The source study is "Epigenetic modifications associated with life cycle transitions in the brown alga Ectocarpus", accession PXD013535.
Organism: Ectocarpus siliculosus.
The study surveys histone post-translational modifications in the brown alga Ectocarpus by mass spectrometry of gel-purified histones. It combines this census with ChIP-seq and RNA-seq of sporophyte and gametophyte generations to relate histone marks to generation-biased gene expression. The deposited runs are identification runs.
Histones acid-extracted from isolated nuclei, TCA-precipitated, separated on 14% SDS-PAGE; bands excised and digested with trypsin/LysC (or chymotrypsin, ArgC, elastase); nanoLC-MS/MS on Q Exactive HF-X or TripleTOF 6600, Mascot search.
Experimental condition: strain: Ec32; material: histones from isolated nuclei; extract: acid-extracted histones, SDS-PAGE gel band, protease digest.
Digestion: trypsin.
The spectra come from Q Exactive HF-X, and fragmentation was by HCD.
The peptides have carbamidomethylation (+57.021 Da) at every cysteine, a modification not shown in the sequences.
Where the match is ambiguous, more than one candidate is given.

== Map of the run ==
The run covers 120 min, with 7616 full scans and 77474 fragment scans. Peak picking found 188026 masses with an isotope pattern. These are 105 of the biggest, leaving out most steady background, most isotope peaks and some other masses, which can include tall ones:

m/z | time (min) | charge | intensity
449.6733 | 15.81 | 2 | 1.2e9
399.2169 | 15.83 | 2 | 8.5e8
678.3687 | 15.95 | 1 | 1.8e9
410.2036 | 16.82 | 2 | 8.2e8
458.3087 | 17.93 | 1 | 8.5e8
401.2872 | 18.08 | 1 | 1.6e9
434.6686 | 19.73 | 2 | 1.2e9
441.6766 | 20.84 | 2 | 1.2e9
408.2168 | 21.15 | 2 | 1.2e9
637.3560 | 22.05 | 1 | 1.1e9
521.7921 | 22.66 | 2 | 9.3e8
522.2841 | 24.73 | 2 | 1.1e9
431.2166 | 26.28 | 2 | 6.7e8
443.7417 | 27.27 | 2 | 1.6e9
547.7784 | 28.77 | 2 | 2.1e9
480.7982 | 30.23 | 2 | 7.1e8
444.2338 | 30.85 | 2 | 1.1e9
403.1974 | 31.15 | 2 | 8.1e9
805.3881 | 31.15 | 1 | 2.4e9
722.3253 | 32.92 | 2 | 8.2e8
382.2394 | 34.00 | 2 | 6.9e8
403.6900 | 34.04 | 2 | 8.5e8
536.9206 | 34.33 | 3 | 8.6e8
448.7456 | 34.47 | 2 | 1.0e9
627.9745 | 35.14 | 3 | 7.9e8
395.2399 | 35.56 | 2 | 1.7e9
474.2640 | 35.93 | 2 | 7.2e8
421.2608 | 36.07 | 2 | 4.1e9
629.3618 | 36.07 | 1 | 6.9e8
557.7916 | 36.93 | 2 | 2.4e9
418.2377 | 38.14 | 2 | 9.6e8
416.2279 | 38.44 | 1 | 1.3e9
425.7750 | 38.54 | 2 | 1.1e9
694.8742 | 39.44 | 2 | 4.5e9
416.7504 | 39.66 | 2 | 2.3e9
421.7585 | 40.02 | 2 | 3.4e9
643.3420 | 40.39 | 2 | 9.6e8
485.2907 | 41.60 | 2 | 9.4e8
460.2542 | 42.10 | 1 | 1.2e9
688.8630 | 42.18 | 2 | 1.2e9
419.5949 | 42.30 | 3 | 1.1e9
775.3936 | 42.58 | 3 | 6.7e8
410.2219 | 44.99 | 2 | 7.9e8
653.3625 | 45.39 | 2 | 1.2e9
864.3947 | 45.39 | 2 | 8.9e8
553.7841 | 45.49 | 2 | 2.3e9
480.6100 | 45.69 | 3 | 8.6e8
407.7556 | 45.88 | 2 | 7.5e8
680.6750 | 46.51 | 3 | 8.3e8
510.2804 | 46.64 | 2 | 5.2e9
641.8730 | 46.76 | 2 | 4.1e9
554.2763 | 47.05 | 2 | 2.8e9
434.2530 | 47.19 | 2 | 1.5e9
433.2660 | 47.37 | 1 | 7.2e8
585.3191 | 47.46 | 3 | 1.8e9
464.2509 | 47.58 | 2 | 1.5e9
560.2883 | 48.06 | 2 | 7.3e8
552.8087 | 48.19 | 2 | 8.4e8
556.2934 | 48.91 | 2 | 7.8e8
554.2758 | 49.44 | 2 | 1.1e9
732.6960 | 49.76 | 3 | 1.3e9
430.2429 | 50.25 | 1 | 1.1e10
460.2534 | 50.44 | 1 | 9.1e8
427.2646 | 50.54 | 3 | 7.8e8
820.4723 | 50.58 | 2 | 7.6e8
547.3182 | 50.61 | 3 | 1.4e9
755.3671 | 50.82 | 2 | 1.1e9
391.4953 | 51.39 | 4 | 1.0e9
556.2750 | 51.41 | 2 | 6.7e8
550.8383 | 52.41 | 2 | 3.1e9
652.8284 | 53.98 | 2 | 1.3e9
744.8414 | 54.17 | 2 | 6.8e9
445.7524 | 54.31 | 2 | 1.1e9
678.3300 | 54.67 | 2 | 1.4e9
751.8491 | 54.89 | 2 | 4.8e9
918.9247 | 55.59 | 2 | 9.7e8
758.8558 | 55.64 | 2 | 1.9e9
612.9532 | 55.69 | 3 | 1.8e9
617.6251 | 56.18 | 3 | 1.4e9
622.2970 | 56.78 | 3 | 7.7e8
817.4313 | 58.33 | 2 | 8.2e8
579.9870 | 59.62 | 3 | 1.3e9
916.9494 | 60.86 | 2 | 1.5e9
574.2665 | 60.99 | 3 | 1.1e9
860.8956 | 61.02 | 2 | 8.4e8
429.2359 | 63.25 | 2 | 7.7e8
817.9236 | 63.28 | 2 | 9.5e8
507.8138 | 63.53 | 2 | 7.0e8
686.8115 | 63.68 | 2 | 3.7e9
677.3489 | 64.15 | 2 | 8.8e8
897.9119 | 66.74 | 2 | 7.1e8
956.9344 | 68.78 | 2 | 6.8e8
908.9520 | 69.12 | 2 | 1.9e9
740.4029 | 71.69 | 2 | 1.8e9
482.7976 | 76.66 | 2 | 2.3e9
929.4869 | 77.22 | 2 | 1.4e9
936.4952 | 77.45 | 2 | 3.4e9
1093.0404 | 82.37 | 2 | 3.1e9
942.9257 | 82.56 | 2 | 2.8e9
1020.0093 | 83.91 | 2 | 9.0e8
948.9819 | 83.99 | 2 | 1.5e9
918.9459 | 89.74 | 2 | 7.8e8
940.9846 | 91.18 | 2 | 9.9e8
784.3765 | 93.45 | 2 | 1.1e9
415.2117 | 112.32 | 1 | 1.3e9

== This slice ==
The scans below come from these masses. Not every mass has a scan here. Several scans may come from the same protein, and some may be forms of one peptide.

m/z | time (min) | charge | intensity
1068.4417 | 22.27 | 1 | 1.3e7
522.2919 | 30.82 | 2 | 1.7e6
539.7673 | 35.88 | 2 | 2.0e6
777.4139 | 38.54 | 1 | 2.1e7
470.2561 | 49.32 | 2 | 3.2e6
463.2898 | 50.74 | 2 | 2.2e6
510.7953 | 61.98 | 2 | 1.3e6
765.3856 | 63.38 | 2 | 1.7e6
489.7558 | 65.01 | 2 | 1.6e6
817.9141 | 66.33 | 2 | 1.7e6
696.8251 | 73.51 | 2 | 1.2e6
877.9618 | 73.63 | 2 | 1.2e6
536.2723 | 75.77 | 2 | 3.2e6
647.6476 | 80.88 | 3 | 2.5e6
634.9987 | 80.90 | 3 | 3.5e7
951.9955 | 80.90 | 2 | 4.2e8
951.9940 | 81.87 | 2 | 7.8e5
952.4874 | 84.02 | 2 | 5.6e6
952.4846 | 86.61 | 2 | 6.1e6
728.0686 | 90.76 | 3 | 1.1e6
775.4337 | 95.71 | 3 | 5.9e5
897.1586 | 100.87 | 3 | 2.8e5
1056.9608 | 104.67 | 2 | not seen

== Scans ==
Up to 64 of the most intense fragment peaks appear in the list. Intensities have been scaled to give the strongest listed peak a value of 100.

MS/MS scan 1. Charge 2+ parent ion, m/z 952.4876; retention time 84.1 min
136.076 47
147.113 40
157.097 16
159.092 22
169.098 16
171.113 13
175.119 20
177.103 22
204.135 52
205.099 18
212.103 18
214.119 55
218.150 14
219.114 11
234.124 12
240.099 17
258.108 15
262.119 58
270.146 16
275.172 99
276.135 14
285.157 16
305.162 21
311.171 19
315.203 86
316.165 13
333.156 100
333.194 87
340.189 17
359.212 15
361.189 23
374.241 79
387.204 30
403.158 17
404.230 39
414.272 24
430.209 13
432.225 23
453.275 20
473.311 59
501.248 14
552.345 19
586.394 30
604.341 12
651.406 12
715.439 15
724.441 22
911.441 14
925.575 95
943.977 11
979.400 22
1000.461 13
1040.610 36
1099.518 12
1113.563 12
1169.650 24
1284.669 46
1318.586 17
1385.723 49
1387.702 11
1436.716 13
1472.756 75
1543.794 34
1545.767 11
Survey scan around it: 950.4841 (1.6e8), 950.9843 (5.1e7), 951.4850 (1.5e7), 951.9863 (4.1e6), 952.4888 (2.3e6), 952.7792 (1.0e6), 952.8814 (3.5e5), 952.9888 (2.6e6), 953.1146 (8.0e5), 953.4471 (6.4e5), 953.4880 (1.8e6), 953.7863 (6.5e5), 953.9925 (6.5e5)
Candidate: VGGFASTN(deam)EDPLEIVVAGK
Match probability: 0.99
From: Uncharacterized protein (Esi_0016_0047, D7FLI3)
Peak annotations:
147.113  y1
204.135  y2
275.172  y3
374.241  y4
473.311  y5
586.394  y6
715.439  y7
925.575  y9
1040.610  y10
1169.650  y11
1284.669  y12
1385.723  y13
1472.756  y14
1543.794  y15
157.097  b2
214.119  b3
361.189  b4
432.225  b5
979.400  b10
1318.586  b13
501.248  b6-H2O
333.194  a4
404.230  a5
943.977  precursor-NH3++
171.113  internal VA
177.103  internal GF-CO
205.099  internal GF
219.114  internal FA
262.119  internal GGF
276.135  internal GFA
333.156  internal GGFA
340.189  internal PLE
453.275  internal PLEI
552.345  internal PLEIV
651.406  internal PLEIVV

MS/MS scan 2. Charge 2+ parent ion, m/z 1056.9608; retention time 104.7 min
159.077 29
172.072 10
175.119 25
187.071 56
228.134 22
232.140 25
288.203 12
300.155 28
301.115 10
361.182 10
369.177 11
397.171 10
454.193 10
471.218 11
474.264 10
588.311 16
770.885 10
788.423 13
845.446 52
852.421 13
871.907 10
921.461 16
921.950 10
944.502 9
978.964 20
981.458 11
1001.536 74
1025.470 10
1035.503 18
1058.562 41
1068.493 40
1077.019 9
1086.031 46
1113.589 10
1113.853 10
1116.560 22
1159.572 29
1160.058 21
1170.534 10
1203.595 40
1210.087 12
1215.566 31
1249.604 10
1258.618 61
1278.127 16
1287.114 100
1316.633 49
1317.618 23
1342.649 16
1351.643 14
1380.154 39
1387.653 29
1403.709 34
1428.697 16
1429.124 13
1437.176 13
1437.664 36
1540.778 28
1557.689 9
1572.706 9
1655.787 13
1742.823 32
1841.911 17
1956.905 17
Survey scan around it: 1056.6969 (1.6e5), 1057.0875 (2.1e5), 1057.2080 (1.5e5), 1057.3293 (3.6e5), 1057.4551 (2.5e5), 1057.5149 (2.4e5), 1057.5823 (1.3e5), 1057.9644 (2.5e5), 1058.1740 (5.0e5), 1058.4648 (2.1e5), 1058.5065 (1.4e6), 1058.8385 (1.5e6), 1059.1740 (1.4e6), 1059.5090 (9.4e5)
Candidate: no peptide assigned

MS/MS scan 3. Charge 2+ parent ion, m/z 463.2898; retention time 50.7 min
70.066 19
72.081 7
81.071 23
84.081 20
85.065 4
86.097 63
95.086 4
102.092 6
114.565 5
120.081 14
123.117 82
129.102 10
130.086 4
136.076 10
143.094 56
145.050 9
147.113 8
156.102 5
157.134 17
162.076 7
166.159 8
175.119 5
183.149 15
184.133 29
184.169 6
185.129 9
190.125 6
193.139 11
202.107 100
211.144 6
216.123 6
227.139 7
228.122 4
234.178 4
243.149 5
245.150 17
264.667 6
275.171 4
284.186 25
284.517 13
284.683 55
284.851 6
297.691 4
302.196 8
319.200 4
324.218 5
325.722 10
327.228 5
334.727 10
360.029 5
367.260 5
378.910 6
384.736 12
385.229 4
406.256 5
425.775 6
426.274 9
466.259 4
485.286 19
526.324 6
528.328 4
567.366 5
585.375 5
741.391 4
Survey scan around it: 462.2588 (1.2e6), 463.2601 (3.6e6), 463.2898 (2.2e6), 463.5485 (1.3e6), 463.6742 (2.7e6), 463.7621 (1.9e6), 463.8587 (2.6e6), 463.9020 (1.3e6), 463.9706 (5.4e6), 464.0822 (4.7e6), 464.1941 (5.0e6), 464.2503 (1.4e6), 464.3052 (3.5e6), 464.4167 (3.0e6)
Candidate: no reliable match

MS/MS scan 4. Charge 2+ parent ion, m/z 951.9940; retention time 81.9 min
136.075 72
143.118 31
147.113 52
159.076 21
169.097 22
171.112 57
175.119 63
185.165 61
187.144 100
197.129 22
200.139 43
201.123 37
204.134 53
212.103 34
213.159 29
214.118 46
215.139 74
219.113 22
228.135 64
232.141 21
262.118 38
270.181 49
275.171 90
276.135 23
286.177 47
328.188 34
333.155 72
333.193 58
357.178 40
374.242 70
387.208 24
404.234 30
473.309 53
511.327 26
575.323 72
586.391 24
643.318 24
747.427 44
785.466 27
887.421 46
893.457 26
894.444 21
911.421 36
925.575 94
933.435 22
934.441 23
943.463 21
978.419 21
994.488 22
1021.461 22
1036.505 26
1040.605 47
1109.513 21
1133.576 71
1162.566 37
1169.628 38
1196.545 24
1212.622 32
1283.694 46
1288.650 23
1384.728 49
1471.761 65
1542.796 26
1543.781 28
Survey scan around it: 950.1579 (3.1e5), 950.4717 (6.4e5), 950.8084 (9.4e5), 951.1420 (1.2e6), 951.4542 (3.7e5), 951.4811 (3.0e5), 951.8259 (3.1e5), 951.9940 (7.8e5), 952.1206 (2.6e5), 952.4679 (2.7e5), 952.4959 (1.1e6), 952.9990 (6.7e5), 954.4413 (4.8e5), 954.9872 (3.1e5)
Compared with scan 1, this peptide measures about 0.99 Da lighter. Shared peaks include scan 1's y2, y3, y4, y5, y6, y9, y10 and y11. Moved by the same mass: that scan's b10 to 978.419, y12 to 1283.694, y13 to 1384.728, y14 to 1471.761, y15 to 1542.796.
Candidate: VGGFASTNEDPLEIVVAGK
Match probability: 0.99
From: Uncharacterized protein (Esi_0016_0047, D7FLI3)
Peak annotations:
147.113  y1
204.134  y2
275.171  y3
374.242  y4
473.309  y5
586.391  y6
925.575  y9
1040.605  y10
1169.628  y11
1283.694  y12
1384.728  y13
1471.761  y14
1542.796  y15
214.118  b3
978.419  b10
893.457  y18-H2O++
943.463  precursor-NH3++
228.135  internal VAG
262.118  internal GGF
270.181  internal VVA
276.135  internal GFA
333.155  internal GGFA

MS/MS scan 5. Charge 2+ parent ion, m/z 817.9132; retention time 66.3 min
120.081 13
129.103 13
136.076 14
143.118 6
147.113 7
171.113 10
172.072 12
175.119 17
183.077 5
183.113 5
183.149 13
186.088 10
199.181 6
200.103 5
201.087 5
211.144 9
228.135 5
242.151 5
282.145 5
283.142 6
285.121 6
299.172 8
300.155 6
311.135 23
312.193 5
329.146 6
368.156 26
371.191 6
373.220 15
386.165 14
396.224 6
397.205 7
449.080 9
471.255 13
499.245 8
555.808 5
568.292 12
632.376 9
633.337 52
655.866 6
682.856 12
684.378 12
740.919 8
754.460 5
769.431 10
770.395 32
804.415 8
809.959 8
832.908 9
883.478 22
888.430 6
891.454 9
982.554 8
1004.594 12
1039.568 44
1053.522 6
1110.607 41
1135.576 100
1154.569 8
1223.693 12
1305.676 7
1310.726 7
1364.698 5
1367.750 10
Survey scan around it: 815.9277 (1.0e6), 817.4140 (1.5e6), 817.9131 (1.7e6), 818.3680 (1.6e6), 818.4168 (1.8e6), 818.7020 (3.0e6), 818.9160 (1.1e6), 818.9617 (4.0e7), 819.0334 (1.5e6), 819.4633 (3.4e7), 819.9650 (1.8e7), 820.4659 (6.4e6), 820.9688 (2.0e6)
Candidate: EAQGLPFSGDVSAVTR selected as M+1
Match probability: 0.99
From: Coatomer protein complex, beta sub-unit (CPC13, D8LDW2)
Peak annotations:
175.119  y1
632.376  y6
804.415  y8
891.454  y9
1135.576  y11
568.292  y11++
1305.676  y13
201.087  b2
329.146  b3
386.165  b4
183.077  b2-H2O
311.135  b3-H2O
368.156  b4-H2O
299.172  internal QGL
396.224  internal QGLP
120.081  imm F

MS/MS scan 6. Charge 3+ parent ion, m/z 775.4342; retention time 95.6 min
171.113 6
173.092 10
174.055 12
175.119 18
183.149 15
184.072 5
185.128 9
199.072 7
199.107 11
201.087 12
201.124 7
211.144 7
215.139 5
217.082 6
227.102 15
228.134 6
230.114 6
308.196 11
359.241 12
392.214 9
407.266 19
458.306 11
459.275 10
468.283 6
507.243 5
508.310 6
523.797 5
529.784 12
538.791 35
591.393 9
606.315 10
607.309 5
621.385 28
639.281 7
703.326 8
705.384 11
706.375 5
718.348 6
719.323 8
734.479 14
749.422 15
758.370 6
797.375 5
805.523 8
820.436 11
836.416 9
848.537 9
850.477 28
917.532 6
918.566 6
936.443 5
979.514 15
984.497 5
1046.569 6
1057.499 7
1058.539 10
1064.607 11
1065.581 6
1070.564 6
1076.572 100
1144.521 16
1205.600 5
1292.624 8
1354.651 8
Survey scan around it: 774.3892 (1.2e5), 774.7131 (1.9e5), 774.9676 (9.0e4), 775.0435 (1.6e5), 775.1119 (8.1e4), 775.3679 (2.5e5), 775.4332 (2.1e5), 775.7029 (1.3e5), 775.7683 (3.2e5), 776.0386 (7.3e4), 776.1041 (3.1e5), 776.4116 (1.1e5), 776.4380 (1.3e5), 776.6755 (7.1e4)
Candidate: LAPPLVTLLNSEPETQYVALR
Match probability: 0.99
From: Coatomer protein complex, beta sub-unit (CPC13, D8LDW2)
Peak annotations:
175.119  y1
359.241  y3
458.306  y4
749.422  y6
850.477  y7
979.514  y8
1076.572  y9
538.791  y9++
1205.600  y10
1292.624  y11
185.128  b2
591.393  b6
805.523  b8
529.784  y9-H2O++
308.196  internal PPL
407.266  internal PPLV
508.310  internal PPLVT

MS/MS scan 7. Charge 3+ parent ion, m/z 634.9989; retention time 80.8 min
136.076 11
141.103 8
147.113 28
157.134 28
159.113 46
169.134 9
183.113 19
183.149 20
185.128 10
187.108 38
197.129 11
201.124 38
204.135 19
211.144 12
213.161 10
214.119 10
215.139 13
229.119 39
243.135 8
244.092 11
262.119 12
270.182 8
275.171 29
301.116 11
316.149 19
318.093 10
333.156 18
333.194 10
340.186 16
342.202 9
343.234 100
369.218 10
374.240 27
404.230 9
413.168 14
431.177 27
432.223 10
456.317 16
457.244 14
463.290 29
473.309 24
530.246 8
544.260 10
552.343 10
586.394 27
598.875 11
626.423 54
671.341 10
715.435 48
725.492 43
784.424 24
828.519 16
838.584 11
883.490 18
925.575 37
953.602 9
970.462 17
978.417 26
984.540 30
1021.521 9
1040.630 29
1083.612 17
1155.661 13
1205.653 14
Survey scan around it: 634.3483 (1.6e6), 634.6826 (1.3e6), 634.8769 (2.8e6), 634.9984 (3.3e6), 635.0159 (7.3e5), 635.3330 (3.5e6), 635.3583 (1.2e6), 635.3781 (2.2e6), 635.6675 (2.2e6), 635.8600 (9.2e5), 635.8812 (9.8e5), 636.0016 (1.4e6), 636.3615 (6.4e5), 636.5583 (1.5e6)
The same neutral mass as scan 4, at another charge. Recurring here: scan 4's b10, y1, y2, y3, y4, y5, y6 and y9.
Candidate: VGGFASTNEDPLEIVVAGK
Match probability: 0.99
From: Uncharacterized protein (Esi_0016_0047, D7FLI3)
Peak annotations:
147.113  y1
204.135  y2
275.171  y3
374.240  y4
473.309  y5
586.394  y6
715.435  y7
828.519  y8
925.575  y9
463.290  y9++
214.119  b3
432.223  b5
978.417  b10
187.108  y2-NH3
404.230  a5
262.119  internal GGF
270.182  internal VVA
333.156  internal GGFA
340.186  internal PLE
342.202  internal EIV
552.343  internal PLEIV
Further peaks fit a co-eluting peptide: LDSDLVGLIPVK (2+), giving b2 229.119, b3 316.149, y3 343.234, b4 431.177, y4 456.317, b5 544.260, y6 626.423, y7 725.492, y9 953.602, y10 1040.630, y11 1155.661

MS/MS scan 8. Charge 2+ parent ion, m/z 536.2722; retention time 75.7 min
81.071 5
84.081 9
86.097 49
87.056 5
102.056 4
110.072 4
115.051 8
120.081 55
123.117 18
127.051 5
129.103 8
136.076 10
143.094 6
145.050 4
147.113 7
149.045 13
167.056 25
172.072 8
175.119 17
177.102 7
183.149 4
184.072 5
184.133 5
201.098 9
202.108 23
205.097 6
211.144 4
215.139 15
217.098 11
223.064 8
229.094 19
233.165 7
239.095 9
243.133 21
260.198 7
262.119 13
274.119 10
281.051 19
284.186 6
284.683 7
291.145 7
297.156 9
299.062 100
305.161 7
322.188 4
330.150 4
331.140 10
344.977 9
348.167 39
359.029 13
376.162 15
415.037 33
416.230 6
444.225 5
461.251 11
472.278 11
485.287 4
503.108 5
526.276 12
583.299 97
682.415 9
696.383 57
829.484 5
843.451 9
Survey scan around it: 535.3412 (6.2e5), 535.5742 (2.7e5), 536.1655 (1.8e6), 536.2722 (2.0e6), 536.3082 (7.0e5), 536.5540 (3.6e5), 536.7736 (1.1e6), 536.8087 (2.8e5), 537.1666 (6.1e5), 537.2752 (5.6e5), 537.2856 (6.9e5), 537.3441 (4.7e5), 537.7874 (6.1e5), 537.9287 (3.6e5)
Candidate: GGGGFLGGFFR
Match probability: 0.99
From: Trehalose 6-phosphate synthase, family GT20 / Trehalose 6-phosphate phosphatase (TPS, D7FL73)
Peak annotations:
175.119  y1
322.188  y2
526.276  y4
583.299  y5
696.383  y6
843.451  y7
115.051  b2
172.072  b3
229.094  b4
376.162  b5
305.161  y2-NH3
87.056  a2
201.098  a4
348.167  a5
262.119  internal GGF
86.097  imm L/I
120.081  imm F

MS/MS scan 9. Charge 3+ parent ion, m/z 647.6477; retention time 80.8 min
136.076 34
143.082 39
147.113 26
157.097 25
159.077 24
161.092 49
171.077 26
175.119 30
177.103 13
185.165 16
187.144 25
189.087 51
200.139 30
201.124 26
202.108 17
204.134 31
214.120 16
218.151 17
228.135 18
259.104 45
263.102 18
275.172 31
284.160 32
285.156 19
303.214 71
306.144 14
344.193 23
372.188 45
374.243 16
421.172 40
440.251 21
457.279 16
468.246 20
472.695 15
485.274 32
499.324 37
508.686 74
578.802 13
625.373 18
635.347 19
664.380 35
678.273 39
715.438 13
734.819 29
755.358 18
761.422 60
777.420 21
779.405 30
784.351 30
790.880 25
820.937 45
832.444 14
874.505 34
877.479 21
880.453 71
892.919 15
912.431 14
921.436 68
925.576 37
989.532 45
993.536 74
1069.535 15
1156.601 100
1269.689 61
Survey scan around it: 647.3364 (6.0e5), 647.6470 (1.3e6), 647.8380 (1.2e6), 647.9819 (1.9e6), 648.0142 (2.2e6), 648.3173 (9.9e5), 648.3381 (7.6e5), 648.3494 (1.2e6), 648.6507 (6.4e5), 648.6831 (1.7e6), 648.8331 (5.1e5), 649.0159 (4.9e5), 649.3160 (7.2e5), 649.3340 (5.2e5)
Relative to scan 7, this peptide measures about 37.95 Da heavier. The peaks in common include that scan's b3, y1, y2, y3, y4, y7 and y9.
Candidate: VGGFASTNEDPLEIVVAGK and a calcium ion in place of two protons (+37.947 Da), position not fixed by the fragments
Match probability: 0.90
From: Uncharacterized protein (Esi_0016_0047, D7FLI3)
Peak annotations:
147.113  y1
204.134  y2
275.172  y3
374.243  y4
715.438  y7
925.576  y9
755.358  y14++
790.880  y15++
892.919  y17++
921.436  y18++
157.097  b2
214.120  b3
912.431  y18-H2O++

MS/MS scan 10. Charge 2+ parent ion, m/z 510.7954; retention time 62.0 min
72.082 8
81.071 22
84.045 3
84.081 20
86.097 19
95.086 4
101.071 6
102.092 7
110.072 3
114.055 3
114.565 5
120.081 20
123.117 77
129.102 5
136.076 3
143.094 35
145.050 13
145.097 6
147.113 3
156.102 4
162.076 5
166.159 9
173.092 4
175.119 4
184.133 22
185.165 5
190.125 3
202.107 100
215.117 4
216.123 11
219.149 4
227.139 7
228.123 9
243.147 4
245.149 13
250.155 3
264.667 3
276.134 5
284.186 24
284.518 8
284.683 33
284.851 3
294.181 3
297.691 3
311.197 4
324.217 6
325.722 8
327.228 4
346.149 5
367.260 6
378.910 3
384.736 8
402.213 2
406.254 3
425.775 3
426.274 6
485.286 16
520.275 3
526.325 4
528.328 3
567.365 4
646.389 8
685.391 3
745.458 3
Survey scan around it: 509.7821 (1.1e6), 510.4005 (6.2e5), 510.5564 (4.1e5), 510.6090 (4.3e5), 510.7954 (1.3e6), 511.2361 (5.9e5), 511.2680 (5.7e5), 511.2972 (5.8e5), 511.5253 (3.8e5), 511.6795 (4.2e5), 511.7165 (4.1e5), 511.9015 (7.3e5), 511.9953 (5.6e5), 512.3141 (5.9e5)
Candidate: GAFVSAILSR
Match probability: 0.90
From: Trehalose 6-phosphate synthase, family GT20 / Trehalose 6-phosphate phosphatase (TPS, D7FL73)
Peak annotations:
175.119  y1
646.389  y6
745.458  y7
276.134  b3
101.071  a2
72.082  imm V
86.097  imm L/I
120.081  imm F

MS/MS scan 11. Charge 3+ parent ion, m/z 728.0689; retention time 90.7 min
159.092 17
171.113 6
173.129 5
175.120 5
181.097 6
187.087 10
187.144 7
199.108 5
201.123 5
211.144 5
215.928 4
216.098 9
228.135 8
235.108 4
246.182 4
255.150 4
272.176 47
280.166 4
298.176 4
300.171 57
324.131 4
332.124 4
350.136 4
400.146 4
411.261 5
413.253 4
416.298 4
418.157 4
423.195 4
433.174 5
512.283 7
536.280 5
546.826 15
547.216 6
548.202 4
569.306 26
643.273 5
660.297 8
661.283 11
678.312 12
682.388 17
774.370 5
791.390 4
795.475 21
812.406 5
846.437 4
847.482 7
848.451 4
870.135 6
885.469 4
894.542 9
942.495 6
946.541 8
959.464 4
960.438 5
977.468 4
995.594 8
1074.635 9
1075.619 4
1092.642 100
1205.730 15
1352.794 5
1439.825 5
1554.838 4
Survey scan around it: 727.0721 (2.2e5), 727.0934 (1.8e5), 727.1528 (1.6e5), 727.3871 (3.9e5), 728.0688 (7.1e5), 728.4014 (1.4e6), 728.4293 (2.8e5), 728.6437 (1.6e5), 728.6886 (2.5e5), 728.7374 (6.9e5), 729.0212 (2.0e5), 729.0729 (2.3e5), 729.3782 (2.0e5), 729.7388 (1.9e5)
Candidate: no confident match

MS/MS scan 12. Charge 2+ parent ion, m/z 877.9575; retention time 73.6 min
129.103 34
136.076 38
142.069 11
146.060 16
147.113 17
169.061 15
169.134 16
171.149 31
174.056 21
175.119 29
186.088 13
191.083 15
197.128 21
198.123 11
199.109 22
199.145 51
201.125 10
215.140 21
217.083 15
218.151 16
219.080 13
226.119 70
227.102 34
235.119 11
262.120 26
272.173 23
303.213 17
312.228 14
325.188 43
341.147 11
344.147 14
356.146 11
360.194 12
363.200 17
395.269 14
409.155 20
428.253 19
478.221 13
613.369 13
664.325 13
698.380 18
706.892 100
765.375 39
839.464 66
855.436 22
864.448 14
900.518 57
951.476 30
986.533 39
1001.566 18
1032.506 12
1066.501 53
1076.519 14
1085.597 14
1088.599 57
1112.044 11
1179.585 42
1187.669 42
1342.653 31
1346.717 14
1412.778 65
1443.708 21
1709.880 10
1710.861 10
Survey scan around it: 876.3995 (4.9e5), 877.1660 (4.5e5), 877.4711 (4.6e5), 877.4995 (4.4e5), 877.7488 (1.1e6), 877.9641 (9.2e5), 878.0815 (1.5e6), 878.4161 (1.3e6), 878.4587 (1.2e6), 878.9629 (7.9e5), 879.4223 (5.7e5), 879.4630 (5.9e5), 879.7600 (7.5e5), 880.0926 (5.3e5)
Candidate: VVLTYLDSVTSVDTSR
Match probability: 0.90
From: Coatomer protein complex, beta sub-unit (CPC13, D8LDW2)
Peak annotations:
175.119  y1
363.200  y3
478.221  y4
664.325  y6
765.375  y7
864.448  y8
951.476  y9
1066.501  y10
1179.585  y11
1342.653  y12
1443.708  y13
199.145  b2
312.228  b3
395.269  b4-H2O
171.149  a2
136.076  imm Y

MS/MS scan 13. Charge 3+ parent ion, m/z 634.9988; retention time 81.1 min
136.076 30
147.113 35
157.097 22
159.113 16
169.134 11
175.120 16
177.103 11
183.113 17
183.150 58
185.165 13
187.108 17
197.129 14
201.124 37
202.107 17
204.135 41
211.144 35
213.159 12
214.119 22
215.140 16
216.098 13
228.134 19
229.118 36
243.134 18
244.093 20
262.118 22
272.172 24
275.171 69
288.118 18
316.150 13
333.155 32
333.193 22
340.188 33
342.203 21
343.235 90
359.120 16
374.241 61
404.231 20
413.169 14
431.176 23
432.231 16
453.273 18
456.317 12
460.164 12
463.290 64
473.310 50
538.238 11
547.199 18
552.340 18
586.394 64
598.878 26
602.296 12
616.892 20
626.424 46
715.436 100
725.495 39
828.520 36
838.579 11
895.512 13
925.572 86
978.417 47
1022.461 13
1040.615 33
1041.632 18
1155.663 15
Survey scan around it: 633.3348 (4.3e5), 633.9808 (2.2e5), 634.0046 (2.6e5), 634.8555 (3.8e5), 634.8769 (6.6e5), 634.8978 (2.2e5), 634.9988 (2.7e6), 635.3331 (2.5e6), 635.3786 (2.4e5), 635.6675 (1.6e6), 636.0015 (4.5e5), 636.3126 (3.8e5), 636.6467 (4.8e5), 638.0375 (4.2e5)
Same precursor as scan 7 and at about the same time. Recurring here: scan 7's y3, y4, y5, y6, y7, y8, y9 and y9++.
Candidate: VGGFASTNEDPLEIVVAGK
Match probability: 0.99
From: Uncharacterized protein (Esi_0016_0047, D7FLI3)
Peak annotations:
147.113  y1
204.135  y2
275.171  y3
374.241  y4
473.310  y5
586.394  y6
715.436  y7
828.520  y8
925.572  y9
463.290  y9++
157.097  b2
214.119  b3
978.417  b10
187.108  y2-NH3
602.296  b7-H2O
183.150  internal PL-CO
185.165  internal IV-CO
211.144  internal PL
213.159  internal IV
215.140  internal LE-CO
216.098  internal TN
228.134  internal VAG
243.134  internal LE
244.093  internal NE
262.118  internal GGF
333.155  internal GGFA
340.188  internal PLE
342.203  internal EIV
359.120  internal NED
453.273  internal PLEI
460.164  internal TNED
552.340  internal PLEIV
Further peaks fit a co-eluting peptide: LDSDLVGLIPVK (2+), giving b2 229.118, b3 316.150, y3 343.235, b4 431.176, y4 456.317, y6 626.424, y7 725.495, y8 838.579, y11 1155.663

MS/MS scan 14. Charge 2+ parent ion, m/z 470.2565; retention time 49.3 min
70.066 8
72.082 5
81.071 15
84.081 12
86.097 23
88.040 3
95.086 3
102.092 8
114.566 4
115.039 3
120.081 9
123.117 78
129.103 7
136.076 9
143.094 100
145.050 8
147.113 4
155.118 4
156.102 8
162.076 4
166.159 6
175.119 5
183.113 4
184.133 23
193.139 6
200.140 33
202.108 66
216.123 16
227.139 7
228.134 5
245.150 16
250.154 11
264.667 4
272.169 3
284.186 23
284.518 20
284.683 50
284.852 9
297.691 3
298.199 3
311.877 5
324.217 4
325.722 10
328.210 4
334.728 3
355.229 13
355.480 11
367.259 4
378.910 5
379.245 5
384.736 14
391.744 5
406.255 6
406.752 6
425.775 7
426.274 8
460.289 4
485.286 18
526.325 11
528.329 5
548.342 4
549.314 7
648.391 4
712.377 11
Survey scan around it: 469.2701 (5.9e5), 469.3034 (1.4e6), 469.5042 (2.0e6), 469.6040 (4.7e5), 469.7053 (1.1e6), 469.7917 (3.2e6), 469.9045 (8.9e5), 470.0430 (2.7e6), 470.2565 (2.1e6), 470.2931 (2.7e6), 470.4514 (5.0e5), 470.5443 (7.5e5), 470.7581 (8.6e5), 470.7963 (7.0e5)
Candidate: NIYFVAGR
Match probability: 0.90
From: Coatomer protein complex, beta sub-unit (CPC13, D8LDW2)
Peak annotations:
175.119  y1
549.314  y5
712.377  y6
228.134  b2
200.140  a2
72.082  imm V
86.097  imm L/I
120.081  imm F
136.076  imm Y

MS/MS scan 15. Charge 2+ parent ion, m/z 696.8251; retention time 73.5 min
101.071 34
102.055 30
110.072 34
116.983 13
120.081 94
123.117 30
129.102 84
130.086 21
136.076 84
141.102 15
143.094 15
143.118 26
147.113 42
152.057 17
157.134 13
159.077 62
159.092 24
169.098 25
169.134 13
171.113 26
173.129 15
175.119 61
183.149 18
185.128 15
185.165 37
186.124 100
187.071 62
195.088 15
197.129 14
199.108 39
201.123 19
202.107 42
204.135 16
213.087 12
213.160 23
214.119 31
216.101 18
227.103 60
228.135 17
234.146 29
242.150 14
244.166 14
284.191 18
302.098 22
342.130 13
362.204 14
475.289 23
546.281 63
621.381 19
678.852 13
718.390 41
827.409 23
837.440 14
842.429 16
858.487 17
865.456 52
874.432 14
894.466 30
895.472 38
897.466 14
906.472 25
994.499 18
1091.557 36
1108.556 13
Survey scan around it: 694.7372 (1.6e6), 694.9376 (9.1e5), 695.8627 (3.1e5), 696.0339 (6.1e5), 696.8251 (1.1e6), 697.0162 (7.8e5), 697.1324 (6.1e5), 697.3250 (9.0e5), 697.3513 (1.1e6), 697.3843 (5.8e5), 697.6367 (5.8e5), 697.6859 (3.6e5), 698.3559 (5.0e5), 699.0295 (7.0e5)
Candidate: DADPEFGWLQSK
Match probability: 0.99
From: Trehalose 6-phosphate synthase, family GT20 / Trehalose 6-phosphate phosphatase (TPS, D7FL73)
Peak annotations:
147.113  y1
234.146  y2
362.204  y3
475.289  y4
718.390  y6
865.456  y7
994.499  y8
1091.557  y9
546.281  y9++
187.071  b2
302.098  b3
129.102  y1-H2O
130.086  y1-NH3
159.077  a2
342.130  internal DPE
101.071  imm Q
102.055  imm E
120.081  imm F
159.092  imm W

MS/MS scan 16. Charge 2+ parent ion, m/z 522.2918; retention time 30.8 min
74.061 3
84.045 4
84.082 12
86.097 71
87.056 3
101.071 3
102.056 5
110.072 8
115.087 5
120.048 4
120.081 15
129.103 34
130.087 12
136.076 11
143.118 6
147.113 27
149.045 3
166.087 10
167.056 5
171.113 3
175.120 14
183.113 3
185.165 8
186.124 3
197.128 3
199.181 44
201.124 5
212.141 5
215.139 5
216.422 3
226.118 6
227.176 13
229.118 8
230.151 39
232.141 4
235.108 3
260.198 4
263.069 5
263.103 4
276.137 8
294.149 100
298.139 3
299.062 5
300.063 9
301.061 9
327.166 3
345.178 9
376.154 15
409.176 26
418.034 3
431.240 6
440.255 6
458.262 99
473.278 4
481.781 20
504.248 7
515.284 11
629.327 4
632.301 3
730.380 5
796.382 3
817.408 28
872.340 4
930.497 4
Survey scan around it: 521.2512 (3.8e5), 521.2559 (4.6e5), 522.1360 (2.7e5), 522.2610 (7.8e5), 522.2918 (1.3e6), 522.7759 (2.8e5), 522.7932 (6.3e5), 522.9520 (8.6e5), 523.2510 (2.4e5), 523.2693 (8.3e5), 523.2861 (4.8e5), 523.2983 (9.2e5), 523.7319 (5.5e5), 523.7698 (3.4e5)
Candidate: LLSTNPEAAK
Match probability: 0.99
From: Coatomer protein complex, beta sub-unit (CPC13, D8LDW2)
Peak annotations:
147.113  y1
515.284  y5
629.327  y6
730.380  y7
817.408  y8
930.497  y9
227.176  b2
129.103  y1-H2O
130.087  y1-NH3
201.124  y2-NH3
199.181  a2
298.139  internal PEA
74.061  imm T
84.045  imm E-H2O
84.082  imm K-NH3
86.097  imm L/I
87.056  imm N
102.056  imm E

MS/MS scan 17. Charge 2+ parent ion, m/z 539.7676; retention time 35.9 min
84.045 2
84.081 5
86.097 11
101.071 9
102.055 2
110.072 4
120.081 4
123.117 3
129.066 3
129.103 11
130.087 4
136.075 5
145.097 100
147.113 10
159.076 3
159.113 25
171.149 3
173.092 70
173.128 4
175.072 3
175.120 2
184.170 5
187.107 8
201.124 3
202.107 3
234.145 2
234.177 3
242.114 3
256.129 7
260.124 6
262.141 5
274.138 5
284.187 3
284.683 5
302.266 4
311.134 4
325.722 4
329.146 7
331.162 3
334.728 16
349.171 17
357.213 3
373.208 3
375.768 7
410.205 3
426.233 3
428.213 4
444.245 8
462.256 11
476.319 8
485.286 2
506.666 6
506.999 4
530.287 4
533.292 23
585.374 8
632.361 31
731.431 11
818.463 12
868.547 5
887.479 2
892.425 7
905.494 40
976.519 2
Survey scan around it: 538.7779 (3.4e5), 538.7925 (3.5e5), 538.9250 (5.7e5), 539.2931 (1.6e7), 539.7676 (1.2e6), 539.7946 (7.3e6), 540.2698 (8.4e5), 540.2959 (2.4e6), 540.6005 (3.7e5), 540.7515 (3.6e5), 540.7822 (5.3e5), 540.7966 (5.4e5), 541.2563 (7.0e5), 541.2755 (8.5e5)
Candidate: SVDDSLEVSK
Match probability: 0.90
From: Coatomer protein complex, beta sub-unit (CPC13, D8LDW2)
Peak annotations:
147.113  y1
234.145  y2
462.256  y4
892.425  y8
187.107  b2
129.103  y1-H2O
130.087  y1-NH3
444.245  y4-H2O
159.113  a2
274.138  a3
84.045  imm E-H2O
84.081  imm K-NH3
86.097  imm L/I
102.055  imm E
Further peaks fit a co-eluting peptide: TASSVVALSDK (2+), giving b2 173.092, b3 260.124, y2 262.141, y3 349.171, y5 533.292, y6 632.361, y7 731.431, y8 818.463, y9 905.494

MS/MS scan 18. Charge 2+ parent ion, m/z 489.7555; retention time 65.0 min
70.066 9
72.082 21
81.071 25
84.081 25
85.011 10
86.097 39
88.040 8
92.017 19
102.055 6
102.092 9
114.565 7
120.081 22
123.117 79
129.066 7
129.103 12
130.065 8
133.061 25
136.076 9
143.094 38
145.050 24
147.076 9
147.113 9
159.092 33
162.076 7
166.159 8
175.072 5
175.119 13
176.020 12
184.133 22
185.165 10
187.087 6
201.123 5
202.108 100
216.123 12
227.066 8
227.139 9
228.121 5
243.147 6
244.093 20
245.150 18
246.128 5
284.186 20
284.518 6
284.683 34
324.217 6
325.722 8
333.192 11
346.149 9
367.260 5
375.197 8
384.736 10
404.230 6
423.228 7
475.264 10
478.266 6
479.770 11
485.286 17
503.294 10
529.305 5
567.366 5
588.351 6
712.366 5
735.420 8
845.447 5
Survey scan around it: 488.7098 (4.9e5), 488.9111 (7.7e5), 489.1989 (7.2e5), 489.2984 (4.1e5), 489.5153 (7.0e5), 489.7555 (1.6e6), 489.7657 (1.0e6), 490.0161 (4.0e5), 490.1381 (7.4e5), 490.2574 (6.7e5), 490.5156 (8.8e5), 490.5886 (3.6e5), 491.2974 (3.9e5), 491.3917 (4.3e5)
Candidate: DQFLAAWK
Match probability: 0.99
From: Coatomer protein complex, beta sub-unit (CPC13, D8LDW2)
Peak annotations:
147.113  y1
333.192  y2
404.230  y3
475.264  y4
588.351  y5
735.420  y6
244.093  b2
129.103  y1-H2O
227.066  b2-NH3
88.040  a1
84.081  imm K-NH3
86.097  imm L/I
120.081  imm F
159.092  imm W

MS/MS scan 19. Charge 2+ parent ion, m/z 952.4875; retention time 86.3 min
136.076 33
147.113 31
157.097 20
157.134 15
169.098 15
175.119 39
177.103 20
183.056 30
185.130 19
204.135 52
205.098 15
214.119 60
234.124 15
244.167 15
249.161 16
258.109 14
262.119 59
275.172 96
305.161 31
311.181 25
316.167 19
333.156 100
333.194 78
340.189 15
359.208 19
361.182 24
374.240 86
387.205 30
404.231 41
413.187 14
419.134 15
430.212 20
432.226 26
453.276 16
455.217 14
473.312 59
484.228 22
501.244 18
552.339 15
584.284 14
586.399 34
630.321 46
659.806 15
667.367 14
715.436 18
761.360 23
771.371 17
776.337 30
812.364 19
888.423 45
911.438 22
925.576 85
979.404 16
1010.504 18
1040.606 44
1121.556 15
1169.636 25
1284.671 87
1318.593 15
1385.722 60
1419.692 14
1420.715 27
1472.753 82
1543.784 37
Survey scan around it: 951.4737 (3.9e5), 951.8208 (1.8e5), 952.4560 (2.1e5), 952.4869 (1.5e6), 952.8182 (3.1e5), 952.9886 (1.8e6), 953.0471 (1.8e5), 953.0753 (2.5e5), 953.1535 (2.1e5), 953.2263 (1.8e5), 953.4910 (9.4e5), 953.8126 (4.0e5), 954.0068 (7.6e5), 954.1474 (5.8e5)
Same precursor as scan 1, but 2 min later. The peaks in common include that scan's y7, y9, y10, y11, y12, y13, y14 and y15.
Candidate: VGGFASTN(deam)EDPLEIVVAGK
Match probability: 0.99
From: Uncharacterized protein (Esi_0016_0047, D7FLI3)
Peak annotations:
147.113  y1
204.135  y2
275.172  y3
374.240  y4
473.312  y5
586.399  y6
715.436  y7
925.576  y9
1040.606  y10
1169.636  y11
1284.671  y12
1385.722  y13
1472.753  y14
1543.784  y15
157.097  b2
214.119  b3
432.226  b5
979.404  b10
1318.593  b13
501.244  b6-H2O
404.231  a5
177.103  internal GF-CO
205.098  internal GF
262.119  internal GGF
333.156  internal GGFA
340.189  internal PLE
453.276  internal PLEI
455.217  internal EDPL
552.339  internal PLEIV

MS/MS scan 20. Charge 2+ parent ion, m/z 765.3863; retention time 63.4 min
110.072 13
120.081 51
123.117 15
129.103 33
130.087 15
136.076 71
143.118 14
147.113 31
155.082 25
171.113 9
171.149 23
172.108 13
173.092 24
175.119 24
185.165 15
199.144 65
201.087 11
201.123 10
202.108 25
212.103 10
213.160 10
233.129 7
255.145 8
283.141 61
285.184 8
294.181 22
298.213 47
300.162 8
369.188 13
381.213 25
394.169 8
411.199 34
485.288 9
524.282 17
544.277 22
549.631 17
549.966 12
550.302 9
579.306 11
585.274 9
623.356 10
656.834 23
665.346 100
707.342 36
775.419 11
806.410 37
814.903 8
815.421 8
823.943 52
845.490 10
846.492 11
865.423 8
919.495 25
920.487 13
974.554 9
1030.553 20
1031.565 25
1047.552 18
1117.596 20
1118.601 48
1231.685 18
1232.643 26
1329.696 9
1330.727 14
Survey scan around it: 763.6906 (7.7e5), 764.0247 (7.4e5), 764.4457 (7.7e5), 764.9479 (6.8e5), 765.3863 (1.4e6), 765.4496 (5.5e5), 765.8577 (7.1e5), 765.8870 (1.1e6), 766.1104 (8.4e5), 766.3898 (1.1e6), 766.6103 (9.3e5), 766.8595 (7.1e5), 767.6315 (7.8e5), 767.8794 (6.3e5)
Candidate: EAPGQQIVYYSFK
Match probability: 0.99
From: Coatomer protein complex, beta sub-unit (CPC13, D8LDW2)
Peak annotations:
147.113  y1
294.181  y2
381.213  y3
544.277  y4
707.342  y5
806.410  y6
919.495  y7
1047.552  y8
524.282  y8++
1232.643  y10
1329.696  y11
665.346  y11++
201.087  b2
129.103  y1-H2O
130.087  y1-NH3
579.306  y9-H2O++
656.834  y11-NH3++
173.092  a2
155.082  internal PG
185.165  internal IV-CO
213.160  internal IV
283.141  internal PGQ
411.199  internal PGQQ
623.356  internal PGQQIV
120.081  imm F
136.076  imm Y

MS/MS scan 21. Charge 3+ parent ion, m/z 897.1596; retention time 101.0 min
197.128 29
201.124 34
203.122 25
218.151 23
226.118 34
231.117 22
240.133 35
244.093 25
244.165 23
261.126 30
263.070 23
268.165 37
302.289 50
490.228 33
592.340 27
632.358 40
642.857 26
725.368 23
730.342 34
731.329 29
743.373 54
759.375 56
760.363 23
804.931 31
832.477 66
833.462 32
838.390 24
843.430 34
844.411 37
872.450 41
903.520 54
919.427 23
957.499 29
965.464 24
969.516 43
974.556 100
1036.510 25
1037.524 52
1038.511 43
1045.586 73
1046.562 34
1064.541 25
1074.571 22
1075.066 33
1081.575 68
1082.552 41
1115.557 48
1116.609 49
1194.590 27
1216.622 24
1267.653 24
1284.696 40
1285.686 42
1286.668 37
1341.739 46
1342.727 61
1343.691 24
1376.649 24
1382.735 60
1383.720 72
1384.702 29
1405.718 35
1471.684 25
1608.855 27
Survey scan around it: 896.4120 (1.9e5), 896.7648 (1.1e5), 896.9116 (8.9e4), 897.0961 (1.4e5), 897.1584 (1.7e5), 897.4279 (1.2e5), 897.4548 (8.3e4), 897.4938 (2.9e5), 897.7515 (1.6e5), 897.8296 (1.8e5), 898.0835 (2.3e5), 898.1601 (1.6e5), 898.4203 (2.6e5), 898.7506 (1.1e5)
Candidate: LM(ox)TQPGVGPLAPVAGPAAAAASLAETLAK
Match probability: 0.90
From: 30S ribosomal protein S15 (Esi_0209_0035, D7FQW3)
Peak annotations:
218.151  y2
632.358  y6
832.477  y8
903.520  y9
974.556  y10
1045.586  y11
1116.609  y12
1284.696  y14
642.857  y14++
1341.739  y15
261.126  b2
490.228  b4
743.373  b7
1081.575  b11
201.124  y2-NH3
197.128  b2-CH4SO
725.368  b7-H2O
1064.541  b11-NH3
226.118  internal AGP
240.133  internal PAA
268.165  internal GPL

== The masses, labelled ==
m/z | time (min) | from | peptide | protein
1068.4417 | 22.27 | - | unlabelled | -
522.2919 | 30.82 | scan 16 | LLSTNPEAAK | CPC13
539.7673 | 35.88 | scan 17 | SVDDSLEVSK | CPC13
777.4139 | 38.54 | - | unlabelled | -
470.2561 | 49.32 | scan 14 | NIYFVAGR | CPC13
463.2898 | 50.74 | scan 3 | unlabelled | -
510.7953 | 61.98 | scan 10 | GAFVSAILSR | TPS
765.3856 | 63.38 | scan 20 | EAPGQQIVYYSFK | CPC13
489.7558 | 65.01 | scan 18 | DQFLAAWK | CPC13
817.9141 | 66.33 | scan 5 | EAQGLPFSGDVSAVTR selected as M+1 | CPC13
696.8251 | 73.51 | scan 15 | DADPEFGWLQSK | TPS
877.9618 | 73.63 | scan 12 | VVLTYLDSVTSVDTSR | CPC13
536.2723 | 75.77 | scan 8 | GGGGFLGGFFR | TPS
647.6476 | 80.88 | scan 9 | VGGFASTNEDPLEIVVAGK + a calcium ion in place of two protons (+37.947 Da) (site open) | Uncharacterized protein (D7FLI3)
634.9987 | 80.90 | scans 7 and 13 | VGGFASTNEDPLEIVVAGK | Uncharacterized protein (D7FLI3)
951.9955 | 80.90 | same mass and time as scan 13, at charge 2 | VGGFASTNEDPLEIVVAGK | Uncharacterized protein (D7FLI3)
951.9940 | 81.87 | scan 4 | VGGFASTNEDPLEIVVAGK | Uncharacterized protein (D7FLI3)
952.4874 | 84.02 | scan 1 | VGGFASTN(deam)EDPLEIVVAGK | Uncharacterized protein (D7FLI3)
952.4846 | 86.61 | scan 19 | VGGFASTN(deam)EDPLEIVVAGK | Uncharacterized protein (D7FLI3)
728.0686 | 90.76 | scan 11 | unlabelled | -
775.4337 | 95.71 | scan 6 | LAPPLVTLLNSEPETQYVALR | CPC13
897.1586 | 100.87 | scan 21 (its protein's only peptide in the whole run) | LM(ox)TQPGVGPLAPVAGPAAAAASLAETLAK | 30S ribosomal protein S15 (D7FQW3) (rests on one peptide)
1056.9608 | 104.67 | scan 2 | unlabelled | -

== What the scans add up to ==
- Scans 5, 6, 12, 14, 16, 17, 18 and 20: 8 peptides of Coatomer protein complex, beta sub-unit (CPC13, D8LDW2). These scans cover residues 271-286, 292-312, 537-546, 831-864 and 870-890 of its 936 residues.
- Scans 8, 10 and 15: 3 peptides of Trehalose 6-phosphate synthase, family GT20 / Trehalose 6-phosphate phosphatase (TPS, D7FL73). These scans cover residues 125-135, 778-789 and 828-837 of its 1220 residues.